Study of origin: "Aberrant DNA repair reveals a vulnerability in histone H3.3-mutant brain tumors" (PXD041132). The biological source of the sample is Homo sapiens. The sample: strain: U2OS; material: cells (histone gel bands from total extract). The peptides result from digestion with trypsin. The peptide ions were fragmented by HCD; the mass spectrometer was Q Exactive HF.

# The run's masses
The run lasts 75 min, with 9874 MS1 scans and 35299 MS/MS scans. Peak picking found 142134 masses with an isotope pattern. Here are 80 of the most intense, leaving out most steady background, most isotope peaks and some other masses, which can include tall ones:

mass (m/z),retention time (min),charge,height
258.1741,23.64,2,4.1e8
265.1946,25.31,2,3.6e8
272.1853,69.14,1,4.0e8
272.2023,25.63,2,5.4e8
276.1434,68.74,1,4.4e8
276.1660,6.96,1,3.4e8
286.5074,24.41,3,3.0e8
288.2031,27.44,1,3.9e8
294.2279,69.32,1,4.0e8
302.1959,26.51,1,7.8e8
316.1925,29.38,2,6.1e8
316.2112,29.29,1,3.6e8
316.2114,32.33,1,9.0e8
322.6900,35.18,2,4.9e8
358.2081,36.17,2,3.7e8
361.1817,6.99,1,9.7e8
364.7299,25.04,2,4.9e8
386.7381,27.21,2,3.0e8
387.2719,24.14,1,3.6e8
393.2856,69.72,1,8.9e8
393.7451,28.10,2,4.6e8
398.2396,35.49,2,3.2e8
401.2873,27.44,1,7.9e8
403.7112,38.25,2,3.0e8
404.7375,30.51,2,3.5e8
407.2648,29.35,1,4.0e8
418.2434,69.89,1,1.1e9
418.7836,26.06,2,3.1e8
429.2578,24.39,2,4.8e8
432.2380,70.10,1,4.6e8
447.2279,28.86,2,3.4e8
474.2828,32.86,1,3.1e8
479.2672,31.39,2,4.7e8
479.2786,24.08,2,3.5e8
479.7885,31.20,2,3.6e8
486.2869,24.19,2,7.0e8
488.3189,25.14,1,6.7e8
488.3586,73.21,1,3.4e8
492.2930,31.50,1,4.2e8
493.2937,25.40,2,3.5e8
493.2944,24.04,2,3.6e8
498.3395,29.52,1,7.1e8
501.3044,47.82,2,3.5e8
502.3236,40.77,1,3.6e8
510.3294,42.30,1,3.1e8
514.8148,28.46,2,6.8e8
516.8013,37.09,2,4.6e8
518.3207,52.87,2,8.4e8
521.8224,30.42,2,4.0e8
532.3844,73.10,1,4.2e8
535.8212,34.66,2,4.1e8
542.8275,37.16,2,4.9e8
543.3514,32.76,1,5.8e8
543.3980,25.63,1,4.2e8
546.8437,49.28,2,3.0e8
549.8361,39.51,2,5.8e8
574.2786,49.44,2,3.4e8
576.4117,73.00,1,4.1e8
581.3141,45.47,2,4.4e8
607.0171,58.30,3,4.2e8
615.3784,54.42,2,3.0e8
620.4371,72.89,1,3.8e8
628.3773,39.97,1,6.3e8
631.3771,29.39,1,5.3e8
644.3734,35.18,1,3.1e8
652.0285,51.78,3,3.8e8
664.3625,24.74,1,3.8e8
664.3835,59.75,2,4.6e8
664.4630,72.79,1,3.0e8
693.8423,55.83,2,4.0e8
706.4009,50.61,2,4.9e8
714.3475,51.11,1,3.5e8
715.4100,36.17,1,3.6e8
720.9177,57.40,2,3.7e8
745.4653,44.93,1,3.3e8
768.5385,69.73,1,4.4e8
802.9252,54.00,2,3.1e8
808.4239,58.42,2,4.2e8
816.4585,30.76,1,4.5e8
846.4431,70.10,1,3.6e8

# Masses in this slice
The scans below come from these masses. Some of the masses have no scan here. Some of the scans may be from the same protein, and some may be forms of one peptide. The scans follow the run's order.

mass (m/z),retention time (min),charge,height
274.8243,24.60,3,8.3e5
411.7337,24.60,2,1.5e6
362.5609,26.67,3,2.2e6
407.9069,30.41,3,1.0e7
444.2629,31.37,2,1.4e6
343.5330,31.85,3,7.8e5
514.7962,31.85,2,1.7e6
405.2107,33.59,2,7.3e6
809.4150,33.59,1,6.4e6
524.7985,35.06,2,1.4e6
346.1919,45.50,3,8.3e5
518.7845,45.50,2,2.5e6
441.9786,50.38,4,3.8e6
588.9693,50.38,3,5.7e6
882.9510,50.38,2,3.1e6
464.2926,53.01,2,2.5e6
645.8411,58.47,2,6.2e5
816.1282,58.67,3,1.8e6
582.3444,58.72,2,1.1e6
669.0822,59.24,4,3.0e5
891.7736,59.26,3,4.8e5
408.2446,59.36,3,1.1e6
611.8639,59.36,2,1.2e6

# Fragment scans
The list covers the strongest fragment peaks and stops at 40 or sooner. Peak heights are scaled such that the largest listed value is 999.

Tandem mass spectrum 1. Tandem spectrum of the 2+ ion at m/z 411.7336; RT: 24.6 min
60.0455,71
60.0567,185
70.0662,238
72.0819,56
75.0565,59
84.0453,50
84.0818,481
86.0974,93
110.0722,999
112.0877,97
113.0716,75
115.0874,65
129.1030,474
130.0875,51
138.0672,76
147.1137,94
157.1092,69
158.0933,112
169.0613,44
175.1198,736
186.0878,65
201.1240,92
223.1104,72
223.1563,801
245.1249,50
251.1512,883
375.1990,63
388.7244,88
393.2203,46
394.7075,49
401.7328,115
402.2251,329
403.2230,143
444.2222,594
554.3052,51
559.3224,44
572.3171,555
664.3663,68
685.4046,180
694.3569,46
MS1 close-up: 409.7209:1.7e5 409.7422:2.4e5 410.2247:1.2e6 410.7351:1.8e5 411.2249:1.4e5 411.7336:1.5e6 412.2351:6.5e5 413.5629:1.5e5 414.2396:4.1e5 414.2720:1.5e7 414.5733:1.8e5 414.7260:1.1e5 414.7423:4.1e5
Leading candidate: HLKPGDR, probability 99%
Peaks accounted for: 175.12 -> y(1); 444.22 -> y(4); 572.32 -> y(5); 685.40 -> y(6); 251.15 -> b(2); 157.11 -> y(1)-H2O; 158.09 -> y(1)-NH3; 554.31 -> y(5)-H2O; 223.16 -> a(2); 403.22 -> prec-NH3²⁺; 70.07 -> imm P; 84.08 -> imm K-NH3; 86.10 -> imm L/I; 110.07 -> imm H; 112.09 -> imm R-NH3

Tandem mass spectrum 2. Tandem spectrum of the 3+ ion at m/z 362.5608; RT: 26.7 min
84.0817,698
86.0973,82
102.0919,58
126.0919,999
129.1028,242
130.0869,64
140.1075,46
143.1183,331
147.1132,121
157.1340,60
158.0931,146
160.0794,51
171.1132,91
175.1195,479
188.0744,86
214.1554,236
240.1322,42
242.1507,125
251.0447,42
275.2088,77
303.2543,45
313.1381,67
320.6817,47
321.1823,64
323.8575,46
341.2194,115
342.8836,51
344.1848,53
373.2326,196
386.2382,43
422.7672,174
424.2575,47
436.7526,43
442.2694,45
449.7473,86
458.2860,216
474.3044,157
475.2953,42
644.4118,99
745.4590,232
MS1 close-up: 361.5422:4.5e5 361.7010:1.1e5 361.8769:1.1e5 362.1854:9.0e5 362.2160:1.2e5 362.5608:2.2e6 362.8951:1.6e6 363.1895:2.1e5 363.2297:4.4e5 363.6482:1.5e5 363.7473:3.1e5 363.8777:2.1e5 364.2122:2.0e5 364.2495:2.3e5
Leading candidate: VQLTRDIIK, probability 40%; NILTKAK[+56.0262]NK, probability 5%
Peaks accounted for (top candidate): 147.11 -> y(1); 644.41 -> y(5); 745.46 -> y(6); 373.23 -> y(6)²⁺; 341.22 -> b(3); 442.27 -> b(4); 129.10 -> y(1)-H2O; 130.09 -> y(1)-NH3; 424.26 -> b(4)-H2O; 84.08 -> imm K-NH3; 86.10 -> imm L/I

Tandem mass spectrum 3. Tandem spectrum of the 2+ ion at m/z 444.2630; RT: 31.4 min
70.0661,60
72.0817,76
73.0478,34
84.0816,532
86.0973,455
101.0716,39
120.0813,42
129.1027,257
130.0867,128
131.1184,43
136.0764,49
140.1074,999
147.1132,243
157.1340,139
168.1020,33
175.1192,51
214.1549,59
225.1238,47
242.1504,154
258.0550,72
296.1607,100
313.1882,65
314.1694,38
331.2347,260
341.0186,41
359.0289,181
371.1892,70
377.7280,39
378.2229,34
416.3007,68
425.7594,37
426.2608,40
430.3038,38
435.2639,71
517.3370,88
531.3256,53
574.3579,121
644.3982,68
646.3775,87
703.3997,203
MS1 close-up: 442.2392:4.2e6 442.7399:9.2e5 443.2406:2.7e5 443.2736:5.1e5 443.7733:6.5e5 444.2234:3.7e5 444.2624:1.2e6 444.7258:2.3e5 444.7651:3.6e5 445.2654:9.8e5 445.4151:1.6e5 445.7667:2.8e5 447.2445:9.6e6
Leading candidate: K[+56.0262]GESVK[+56.0262]K, probability 80%; [+56.0262]-KGESVK[+56.0262]K, probability 10%
Peaks accounted for (top candidate): 147.11 -> y(1); 331.23 -> y(2); 430.30 -> y(3); 517.34 -> y(4); 646.38 -> y(5); 703.40 -> y(6); 242.15 -> b(2); 371.19 -> b(3); 129.10 -> y(1)-H2O; 130.09 -> y(1)-NH3; 225.12 -> b(2)-NH3; 157.13 -> a(1); 214.15 -> a(2); 435.26 -> prec-H2O²⁺; 72.08 -> imm V; 84.08 -> imm K-NH3

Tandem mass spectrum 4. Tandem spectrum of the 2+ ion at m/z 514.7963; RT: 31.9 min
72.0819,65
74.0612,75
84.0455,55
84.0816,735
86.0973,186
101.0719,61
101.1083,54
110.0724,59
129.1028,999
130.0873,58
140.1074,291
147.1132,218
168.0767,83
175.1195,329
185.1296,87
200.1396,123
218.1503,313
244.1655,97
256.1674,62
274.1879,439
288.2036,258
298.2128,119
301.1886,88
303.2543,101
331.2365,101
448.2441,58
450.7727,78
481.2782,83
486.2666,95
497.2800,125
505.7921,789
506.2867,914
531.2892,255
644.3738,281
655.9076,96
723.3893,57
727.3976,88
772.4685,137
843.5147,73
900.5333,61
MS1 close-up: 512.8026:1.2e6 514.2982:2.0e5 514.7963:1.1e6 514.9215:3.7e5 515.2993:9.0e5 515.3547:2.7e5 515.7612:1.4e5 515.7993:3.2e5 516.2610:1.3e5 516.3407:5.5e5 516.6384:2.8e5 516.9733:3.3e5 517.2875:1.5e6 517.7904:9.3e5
Leading candidate: QGAKINEIR, probability 99%
Peaks accounted for: 175.12 -> y(1); 288.20 -> y(2); 531.29 -> y(4); 644.37 -> y(5); 772.47 -> y(6); 843.51 -> y(7); 900.53 -> y(8); 450.77 -> y(8)²⁺; 168.08 -> b(2)-H2O; 481.28 -> b(5)-NH3; 101.07 -> a(1); 505.79 -> prec-H2O²⁺; 506.29 -> prec-NH3²⁺; 200.14 -> internal AK; 84.05 -> imm E-H2O; 84.08 -> imm K-NH3; 86.10 -> imm L/I; 101.11 -> imm K

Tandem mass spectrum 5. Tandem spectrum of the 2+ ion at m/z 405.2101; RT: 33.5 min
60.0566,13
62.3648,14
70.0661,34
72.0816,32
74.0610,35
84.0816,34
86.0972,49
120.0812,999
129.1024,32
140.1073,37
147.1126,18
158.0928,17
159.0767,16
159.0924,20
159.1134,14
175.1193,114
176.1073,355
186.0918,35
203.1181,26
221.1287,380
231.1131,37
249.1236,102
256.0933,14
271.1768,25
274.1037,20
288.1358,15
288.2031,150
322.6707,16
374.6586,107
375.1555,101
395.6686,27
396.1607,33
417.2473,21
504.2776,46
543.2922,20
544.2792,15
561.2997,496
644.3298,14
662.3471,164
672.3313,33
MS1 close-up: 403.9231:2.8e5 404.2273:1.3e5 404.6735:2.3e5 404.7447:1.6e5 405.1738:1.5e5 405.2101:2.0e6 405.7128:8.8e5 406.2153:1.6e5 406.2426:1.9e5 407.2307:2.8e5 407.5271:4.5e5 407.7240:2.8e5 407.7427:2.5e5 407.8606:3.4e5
Leading candidate: FTGSEIR, probability 98%
Peaks accounted for: 175.12 -> y(1); 288.20 -> y(2); 417.25 -> y(3); 504.28 -> y(4); 561.30 -> y(5); 662.35 -> y(6); 249.12 -> b(2); 158.09 -> y(1)-NH3; 271.18 -> y(2)-NH3; 543.29 -> y(5)-H2O; 322.67 -> y(6)-H2O²⁺; 231.11 -> b(2)-H2O; 288.14 -> b(3)-H2O; 221.13 -> a(2); 159.08 -> internal TG; 256.09 -> internal GSE-H2O; 274.10 -> internal GSE; 74.06 -> imm T; 86.10 -> imm L/I; 120.08 -> imm F

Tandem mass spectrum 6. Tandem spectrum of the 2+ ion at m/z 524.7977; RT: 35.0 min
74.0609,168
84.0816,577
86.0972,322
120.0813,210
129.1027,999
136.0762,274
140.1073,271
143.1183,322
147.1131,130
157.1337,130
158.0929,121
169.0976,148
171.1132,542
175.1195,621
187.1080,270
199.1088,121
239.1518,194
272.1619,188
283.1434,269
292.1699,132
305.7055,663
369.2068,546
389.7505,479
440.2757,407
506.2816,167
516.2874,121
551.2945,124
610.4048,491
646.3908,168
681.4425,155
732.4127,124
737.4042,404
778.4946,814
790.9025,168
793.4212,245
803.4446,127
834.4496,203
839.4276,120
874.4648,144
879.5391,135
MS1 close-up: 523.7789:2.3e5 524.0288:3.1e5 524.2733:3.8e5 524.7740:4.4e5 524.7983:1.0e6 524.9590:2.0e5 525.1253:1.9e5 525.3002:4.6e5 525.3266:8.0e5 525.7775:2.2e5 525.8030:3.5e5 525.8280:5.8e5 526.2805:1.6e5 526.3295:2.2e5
Leading candidate: VRELYAAAR, probability 99%
Peaks accounted for: 175.12 -> y(1); 551.29 -> y(5); 793.42 -> y(7); 732.41 -> b(6); 803.44 -> b(7); 158.09 -> y(1)-NH3; 239.15 -> b(2)-NH3; 516.29 -> prec-NH3²⁺; 86.10 -> imm L/I; 136.08 -> imm Y

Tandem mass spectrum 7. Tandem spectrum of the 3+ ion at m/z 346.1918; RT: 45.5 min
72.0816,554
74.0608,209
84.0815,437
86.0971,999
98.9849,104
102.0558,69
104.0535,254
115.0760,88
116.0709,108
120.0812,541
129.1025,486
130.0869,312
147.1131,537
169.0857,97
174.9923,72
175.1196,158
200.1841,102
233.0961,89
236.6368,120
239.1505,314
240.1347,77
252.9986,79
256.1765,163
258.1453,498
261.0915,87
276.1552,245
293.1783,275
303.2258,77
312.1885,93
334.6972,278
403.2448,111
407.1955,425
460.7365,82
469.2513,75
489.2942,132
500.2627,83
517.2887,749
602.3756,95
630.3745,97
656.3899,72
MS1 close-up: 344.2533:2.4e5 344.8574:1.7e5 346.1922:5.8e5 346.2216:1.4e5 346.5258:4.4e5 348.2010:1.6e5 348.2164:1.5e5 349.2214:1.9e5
Leading candidate: VRFNLMEK, probability 99%
Peaks accounted for: 147.11 -> y(1); 74.06 -> y(1)²⁺; 276.16 -> y(2); 407.20 -> y(3); 469.25 -> y(7)²⁺; 256.18 -> b(2); 403.24 -> b(3); 517.29 -> b(4); 630.37 -> b(5); 129.10 -> y(1)-H2O; 130.09 -> y(1)-NH3; 258.15 -> y(2)-H2O; 460.74 -> y(7)-NH3²⁺; 239.15 -> b(2)-NH3; 500.26 -> b(4)-NH3; 489.29 -> a(4); 602.38 -> a(5); 233.10 -> internal ME-CO; 261.09 -> internal ME; 72.08 -> imm V; 84.08 -> imm K-NH3; 86.10 -> imm L/I; 102.06 -> imm E; 104.05 -> imm M; 120.08 -> imm F

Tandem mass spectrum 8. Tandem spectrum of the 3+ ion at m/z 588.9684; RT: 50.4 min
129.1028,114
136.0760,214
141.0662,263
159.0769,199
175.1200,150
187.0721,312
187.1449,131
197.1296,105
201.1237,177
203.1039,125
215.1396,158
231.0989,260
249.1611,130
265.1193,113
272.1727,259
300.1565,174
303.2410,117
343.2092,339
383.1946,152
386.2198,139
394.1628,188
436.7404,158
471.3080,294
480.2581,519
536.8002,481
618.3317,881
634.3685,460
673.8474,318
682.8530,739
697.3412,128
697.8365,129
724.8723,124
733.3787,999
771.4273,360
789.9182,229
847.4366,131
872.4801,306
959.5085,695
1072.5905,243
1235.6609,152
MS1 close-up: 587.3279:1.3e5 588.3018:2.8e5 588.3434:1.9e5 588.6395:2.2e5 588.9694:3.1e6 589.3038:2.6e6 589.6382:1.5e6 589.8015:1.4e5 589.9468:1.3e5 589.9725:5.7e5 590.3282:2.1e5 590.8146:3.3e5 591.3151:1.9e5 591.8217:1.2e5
Leading candidate: ADLTEYLSTHYKAPR, probability 99%
Peaks accounted for: 175.12 -> y(1); 272.17 -> y(2); 343.21 -> y(3); 471.31 -> y(4); 634.37 -> y(5); 771.43 -> y(6); 386.22 -> y(6)²⁺; 872.48 -> y(7); 436.74 -> y(7)²⁺; 959.51 -> y(8); 480.26 -> y(8)²⁺; 1072.59 -> y(9); 536.80 -> y(9)²⁺; 1235.66 -> y(10); 618.33 -> y(10)²⁺; 682.85 -> y(11)²⁺; 733.38 -> y(12)²⁺; 789.92 -> y(13)²⁺; 847.44 -> y(14)²⁺; 187.07 -> b(2); 300.16 -> b(3); 673.85 -> y(11)-H2O²⁺; 724.87 -> y(12)-NH3²⁺; 383.19 -> b(4)-H2O; 159.08 -> a(2); 187.14 -> internal LT-CO; 197.13 -> internal LT-H2O; 201.12 -> internal LS; 203.10 -> internal TE-CO; 215.14 -> internal LT; 231.10 -> internal TE; 394.16 -> internal TEY; 136.08 -> imm Y

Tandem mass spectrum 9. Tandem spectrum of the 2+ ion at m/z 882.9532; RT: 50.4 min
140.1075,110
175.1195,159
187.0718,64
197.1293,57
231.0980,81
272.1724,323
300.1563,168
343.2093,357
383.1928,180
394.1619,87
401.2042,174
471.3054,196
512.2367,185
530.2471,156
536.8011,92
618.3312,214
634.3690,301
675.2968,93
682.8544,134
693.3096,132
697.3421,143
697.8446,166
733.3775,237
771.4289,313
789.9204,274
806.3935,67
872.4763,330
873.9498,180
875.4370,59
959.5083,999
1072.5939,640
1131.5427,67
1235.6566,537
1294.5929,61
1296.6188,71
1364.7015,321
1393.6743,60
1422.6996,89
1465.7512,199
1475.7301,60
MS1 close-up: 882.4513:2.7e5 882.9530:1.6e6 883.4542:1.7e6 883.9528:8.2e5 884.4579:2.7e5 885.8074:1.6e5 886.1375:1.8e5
The same neutral mass as scan 8, at another charge and at about the same time. Shared peaks include scan 8's y(8), y(9), y(9)²⁺, y(10), y(10)²⁺, y(11)²⁺, y(12)²⁺ and y(13)²⁺.
Leading candidate: ADLTEYLSTHYKAPR, probability 99%
Peaks accounted for: 175.12 -> y(1); 272.17 -> y(2); 343.21 -> y(3); 471.31 -> y(4); 634.37 -> y(5); 771.43 -> y(6); 872.48 -> y(7); 959.51 -> y(8); 1072.59 -> y(9); 536.80 -> y(9)²⁺; 1235.66 -> y(10); 618.33 -> y(10)²⁺; 1364.70 -> y(11); 682.85 -> y(11)²⁺; 1465.75 -> y(12); 733.38 -> y(12)²⁺; 789.92 -> y(13)²⁺; 187.07 -> b(2); 300.16 -> b(3); 401.20 -> b(4); 530.25 -> b(5); 693.31 -> b(6); 806.39 -> b(7); 1131.54 -> b(10); 1294.59 -> b(11); 1422.70 -> b(12); 383.19 -> b(4)-H2O; 512.24 -> b(5)-H2O; 675.30 -> b(6)-H2O; 1475.73 -> b(13)-H2O; 873.95 -> prec-H2O²⁺; 231.10 -> internal TE; 394.16 -> internal TEY

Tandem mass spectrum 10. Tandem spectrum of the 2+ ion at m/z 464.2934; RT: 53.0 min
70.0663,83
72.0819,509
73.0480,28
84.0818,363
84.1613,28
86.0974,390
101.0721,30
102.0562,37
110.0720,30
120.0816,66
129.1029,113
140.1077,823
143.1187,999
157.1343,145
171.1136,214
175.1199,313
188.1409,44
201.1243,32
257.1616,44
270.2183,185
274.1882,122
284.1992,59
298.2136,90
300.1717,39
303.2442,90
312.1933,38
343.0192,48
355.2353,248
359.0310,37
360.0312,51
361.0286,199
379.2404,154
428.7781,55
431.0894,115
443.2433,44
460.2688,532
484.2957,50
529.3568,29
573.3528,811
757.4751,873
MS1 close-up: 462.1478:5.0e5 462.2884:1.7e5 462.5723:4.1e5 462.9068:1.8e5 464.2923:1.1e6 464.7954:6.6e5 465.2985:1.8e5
Leading candidate: AVK[+56.0262]LWVR, probability 90%
Peaks accounted for: 175.12 -> y(1); 274.19 -> y(2); 460.27 -> y(3); 573.35 -> y(4); 757.48 -> y(5); 379.24 -> y(5)²⁺; 428.78 -> y(6)²⁺; 171.11 -> b(2); 355.24 -> b(3); 257.16 -> y(2)-NH3; 443.24 -> y(3)-NH3; 143.12 -> a(2); 270.22 -> internal K[+56.0262]L-CO; 284.20 -> internal VK[+56.0262]; 298.21 -> internal K[+56.0262]L; 300.17 -> internal LW; 484.30 -> internal K[+56.0262]LW; 72.08 -> imm V; 86.10 -> imm L/I

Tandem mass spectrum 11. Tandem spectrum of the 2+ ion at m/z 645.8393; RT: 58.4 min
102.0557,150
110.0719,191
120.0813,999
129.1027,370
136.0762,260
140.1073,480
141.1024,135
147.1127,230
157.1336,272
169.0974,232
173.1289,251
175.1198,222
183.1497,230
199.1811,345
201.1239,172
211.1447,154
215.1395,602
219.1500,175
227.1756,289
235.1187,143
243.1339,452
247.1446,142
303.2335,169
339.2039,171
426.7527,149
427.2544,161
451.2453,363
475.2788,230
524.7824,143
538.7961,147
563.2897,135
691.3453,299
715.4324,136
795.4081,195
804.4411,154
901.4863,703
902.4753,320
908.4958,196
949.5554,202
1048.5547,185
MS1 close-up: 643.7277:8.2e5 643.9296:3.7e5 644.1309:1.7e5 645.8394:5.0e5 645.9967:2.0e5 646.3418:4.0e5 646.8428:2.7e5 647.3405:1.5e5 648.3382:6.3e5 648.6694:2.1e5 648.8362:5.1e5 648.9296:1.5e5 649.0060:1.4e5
Leading candidate: ELFPIQMEGVK, probability 90%
Peaks accounted for: 147.11 -> y(1); 563.29 -> y(5); 691.35 -> y(6); 804.44 -> y(7); 901.49 -> y(8); 451.25 -> y(8)²⁺; 1048.55 -> y(9); 524.78 -> y(9)²⁺; 243.13 -> b(2); 129.10 -> y(1)-H2O; 102.06 -> a(1); 215.14 -> a(2); 183.15 -> internal PI-CO; 211.14 -> internal PI; 339.20 -> internal PIQ; 120.08 -> imm F

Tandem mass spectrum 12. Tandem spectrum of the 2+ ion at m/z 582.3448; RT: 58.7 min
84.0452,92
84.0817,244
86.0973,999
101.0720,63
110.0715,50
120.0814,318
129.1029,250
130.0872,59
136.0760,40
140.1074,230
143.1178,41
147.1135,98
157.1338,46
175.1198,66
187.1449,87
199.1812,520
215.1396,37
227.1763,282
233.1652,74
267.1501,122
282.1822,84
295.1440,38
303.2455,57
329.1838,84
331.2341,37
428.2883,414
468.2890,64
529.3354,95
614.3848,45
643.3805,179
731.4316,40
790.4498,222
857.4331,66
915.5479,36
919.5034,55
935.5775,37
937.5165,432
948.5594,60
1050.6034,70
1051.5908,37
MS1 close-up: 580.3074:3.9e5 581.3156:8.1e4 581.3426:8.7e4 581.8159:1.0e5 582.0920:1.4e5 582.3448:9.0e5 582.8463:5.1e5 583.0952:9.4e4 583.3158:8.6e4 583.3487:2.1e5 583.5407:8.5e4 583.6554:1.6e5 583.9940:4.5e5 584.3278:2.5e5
Leading candidate: ILFFNTPK[+56.0262]K, probability 90%
Peaks accounted for: 147.11 -> y(1); 331.23 -> y(2); 428.29 -> y(3); 529.34 -> y(4); 643.38 -> y(5); 790.45 -> y(6); 937.52 -> y(7); 1050.60 -> y(8); 227.18 -> b(2); 129.10 -> y(1)-H2O; 130.09 -> y(1)-NH3; 919.50 -> y(7)-H2O; 199.18 -> a(2); 267.15 -> internal FF-CO; 282.18 -> internal PK[+56.0262]; 295.14 -> internal FF; 84.08 -> imm K-NH3; 86.10 -> imm L/I; 120.08 -> imm F

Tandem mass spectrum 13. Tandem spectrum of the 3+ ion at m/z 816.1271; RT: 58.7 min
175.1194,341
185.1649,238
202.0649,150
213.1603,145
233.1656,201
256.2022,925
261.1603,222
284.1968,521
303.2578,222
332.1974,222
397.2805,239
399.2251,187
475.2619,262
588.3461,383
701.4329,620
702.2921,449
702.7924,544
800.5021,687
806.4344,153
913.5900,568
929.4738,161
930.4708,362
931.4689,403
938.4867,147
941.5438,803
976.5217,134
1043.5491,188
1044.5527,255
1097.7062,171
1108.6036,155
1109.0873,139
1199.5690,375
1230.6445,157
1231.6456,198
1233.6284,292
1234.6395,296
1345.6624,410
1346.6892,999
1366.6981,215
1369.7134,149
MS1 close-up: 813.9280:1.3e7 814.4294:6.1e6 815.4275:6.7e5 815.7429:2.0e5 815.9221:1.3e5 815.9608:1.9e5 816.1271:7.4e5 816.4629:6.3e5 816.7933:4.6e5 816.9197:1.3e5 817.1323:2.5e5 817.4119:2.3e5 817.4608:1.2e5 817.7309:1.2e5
Leading candidate: IVSGKDYNVTANSK[+56.0262]LVIITAGAR, probability 40%
Peaks accounted for: 175.12 -> y(1); 475.26 -> y(5); 588.35 -> y(6); 701.43 -> y(7); 800.50 -> y(8); 913.59 -> y(9); 1097.71 -> y(10); 213.16 -> b(2); 976.52 -> b(9); 1108.60 -> y(21)-H2O²⁺; 185.16 -> a(2); 397.28 -> internal K[+56.0262]LV

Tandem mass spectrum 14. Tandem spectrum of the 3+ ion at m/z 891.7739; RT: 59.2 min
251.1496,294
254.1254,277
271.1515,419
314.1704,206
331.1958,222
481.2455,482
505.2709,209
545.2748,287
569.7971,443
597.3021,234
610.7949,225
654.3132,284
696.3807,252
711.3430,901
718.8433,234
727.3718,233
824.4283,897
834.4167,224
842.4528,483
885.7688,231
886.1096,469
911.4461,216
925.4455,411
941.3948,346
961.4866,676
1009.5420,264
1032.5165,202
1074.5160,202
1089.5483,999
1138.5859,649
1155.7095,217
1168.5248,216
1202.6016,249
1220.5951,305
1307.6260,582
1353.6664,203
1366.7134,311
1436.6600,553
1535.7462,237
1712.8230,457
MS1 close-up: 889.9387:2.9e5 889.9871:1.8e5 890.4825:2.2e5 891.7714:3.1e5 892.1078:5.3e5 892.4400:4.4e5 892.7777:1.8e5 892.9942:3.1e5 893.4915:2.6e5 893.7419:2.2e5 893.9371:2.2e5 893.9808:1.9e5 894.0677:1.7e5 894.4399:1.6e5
Leading candidate: NRPGSALEK[+56.0262]EVESMGAHLNAYSTR, probability 90%
Peaks accounted for: 597.30 -> y(5); 711.34 -> y(6); 824.43 -> y(7); 961.49 -> y(8); 481.25 -> y(8)²⁺; 1032.52 -> y(9); 1089.55 -> y(10); 545.27 -> y(10)²⁺; 1220.60 -> y(11); 610.79 -> y(11)²⁺; 1307.63 -> y(12); 654.31 -> y(12)²⁺; 1436.66 -> y(13); 718.84 -> y(13)²⁺; 1535.75 -> y(14); 271.15 -> b(2); 696.38 -> b(7); 1009.54 -> b(9); 505.27 -> b(9)²⁺; 1138.59 -> b(10); 569.80 -> b(10)²⁺; 1366.71 -> b(12); 727.37 -> b(13)²⁺; 1712.82 -> b(16); 925.45 -> b(17)²⁺; 1074.52 -> b(20)²⁺; 254.13 -> b(2)-NH3; 885.77 -> prec-H2O³⁺; 886.11 -> prec-NH3³⁺; 251.15 -> internal HL; 314.17 -> internal EK[+56.0262]

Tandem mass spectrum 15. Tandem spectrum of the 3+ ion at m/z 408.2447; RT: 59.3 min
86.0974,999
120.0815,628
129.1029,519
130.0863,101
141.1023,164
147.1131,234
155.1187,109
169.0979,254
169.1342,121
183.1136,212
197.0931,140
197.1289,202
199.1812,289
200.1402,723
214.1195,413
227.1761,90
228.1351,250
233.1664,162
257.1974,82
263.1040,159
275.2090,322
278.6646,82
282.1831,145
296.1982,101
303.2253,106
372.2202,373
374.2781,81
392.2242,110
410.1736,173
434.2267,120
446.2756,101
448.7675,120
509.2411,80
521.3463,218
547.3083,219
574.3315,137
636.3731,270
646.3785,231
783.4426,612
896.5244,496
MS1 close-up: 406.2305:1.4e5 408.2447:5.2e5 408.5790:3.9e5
Leading candidate: VNILFDFVKK, probability 99%
Peaks accounted for: 147.11 -> y(1); 275.21 -> y(2); 374.28 -> y(3); 521.35 -> y(4); 636.37 -> y(5); 783.44 -> y(6); 392.22 -> y(6)²⁺; 896.52 -> y(7); 448.77 -> y(7)²⁺; 214.12 -> b(2); 129.10 -> y(1)-H2O; 130.09 -> y(1)-NH3; 257.20 -> y(2)-H2O; 197.09 -> b(2)-NH3; 199.18 -> internal IL-CO; 200.14 -> internal NI-CO; 227.18 -> internal IL; 228.14 -> internal NI; 263.10 -> internal FD; 410.17 -> internal FDF; 509.24 -> internal FDFV; 86.10 -> imm L/I; 120.08 -> imm F

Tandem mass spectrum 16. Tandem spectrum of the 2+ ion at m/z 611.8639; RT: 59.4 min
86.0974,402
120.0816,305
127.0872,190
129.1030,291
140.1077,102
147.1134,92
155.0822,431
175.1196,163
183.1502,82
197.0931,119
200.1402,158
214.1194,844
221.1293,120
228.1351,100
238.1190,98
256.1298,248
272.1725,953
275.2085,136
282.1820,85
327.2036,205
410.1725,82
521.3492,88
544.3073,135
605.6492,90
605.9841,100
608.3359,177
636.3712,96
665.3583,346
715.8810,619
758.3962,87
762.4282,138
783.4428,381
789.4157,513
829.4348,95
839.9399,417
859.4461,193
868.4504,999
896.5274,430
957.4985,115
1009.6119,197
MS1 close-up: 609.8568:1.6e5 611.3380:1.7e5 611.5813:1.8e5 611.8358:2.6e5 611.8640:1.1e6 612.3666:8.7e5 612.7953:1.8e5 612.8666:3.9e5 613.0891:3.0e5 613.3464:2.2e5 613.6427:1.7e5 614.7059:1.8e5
Same neutral mass as scan 15, in a different charge state and at about the same time. Shared peaks include that scan's b(2), y(1), y(2), y(4), y(5), y(6) and y(7).
Leading candidate: VNILFDFVKK, probability 99%
Peaks accounted for: 147.11 -> y(1); 275.21 -> y(2); 521.35 -> y(4); 636.37 -> y(5); 783.44 -> y(6); 896.53 -> y(7); 1009.61 -> y(8); 214.12 -> b(2); 327.20 -> b(3); 129.10 -> y(1)-H2O; 197.09 -> b(2)-NH3; 410.17 -> internal FDF; 86.10 -> imm L/I; 120.08 -> imm F

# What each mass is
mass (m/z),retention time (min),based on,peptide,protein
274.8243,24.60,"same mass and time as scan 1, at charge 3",HLKPGDR,SORD
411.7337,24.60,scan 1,HLKPGDR,SORD
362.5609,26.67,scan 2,VQLTRDIIK (only a guess),-
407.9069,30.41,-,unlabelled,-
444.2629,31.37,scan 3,K[+56.0262]GESVK[+56.0262]K (site uncertain),PCBP2
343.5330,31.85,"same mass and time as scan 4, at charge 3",QGAKINEIR,PCBP2
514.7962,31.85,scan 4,QGAKINEIR,PCBP2
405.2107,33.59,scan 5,FTGSEIR,UQCRC1 (or a close relative)
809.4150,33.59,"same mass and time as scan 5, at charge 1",FTGSEIR,UQCRC1 (or a close relative)
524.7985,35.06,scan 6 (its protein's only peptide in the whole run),VRELYAAAR,MCAT (rests on one peptide)
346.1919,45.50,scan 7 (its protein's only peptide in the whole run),VRFNLMEK,SF3B5 (rests on one peptide)
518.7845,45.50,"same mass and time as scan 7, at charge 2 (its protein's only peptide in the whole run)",VRFNLMEK,SF3B5 (rests on one peptide)
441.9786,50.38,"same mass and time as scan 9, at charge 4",ADLTEYLSTHYKAPR,UQCRC1
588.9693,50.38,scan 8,ADLTEYLSTHYKAPR,UQCRC1
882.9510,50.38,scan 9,ADLTEYLSTHYKAPR,UQCRC1
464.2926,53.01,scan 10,AVK[+56.0262]LWVR,POFUT1
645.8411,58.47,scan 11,ELFPIQMEGVK,TOMM40
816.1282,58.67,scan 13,IVSGKDYNVTANSK[+56.0262]LVIITAGAR (only a guess),"LDHA, if the peptide is right"
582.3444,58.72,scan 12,ILFFNTPK[+56.0262]K,PSMD8
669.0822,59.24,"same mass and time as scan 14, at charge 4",NRPGSALEK[+56.0262]EVESMGAHLNAYSTR,UQCRC1
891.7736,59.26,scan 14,NRPGSALEK[+56.0262]EVESMGAHLNAYSTR,UQCRC1
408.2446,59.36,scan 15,VNILFDFVKK,EIF5
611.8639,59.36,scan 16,VNILFDFVKK,EIF5

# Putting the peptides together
- Scans 3 and 4: 2 peptides of Poly(rC)-binding protein 2 (PCBP2, Q15366). These scans cover residues 32-38 and 306-314 of its 365 residues.
- Scans 5, 8, 9 and 14: 3 peptides of Cytochrome b-c1 complex subunit 1, mitochondrial (UQCRC1, P31930). These scans cover residues 103-126, 214-228 and 270-276 of its 480 residues. 1 of the peptides could also come from a close relative.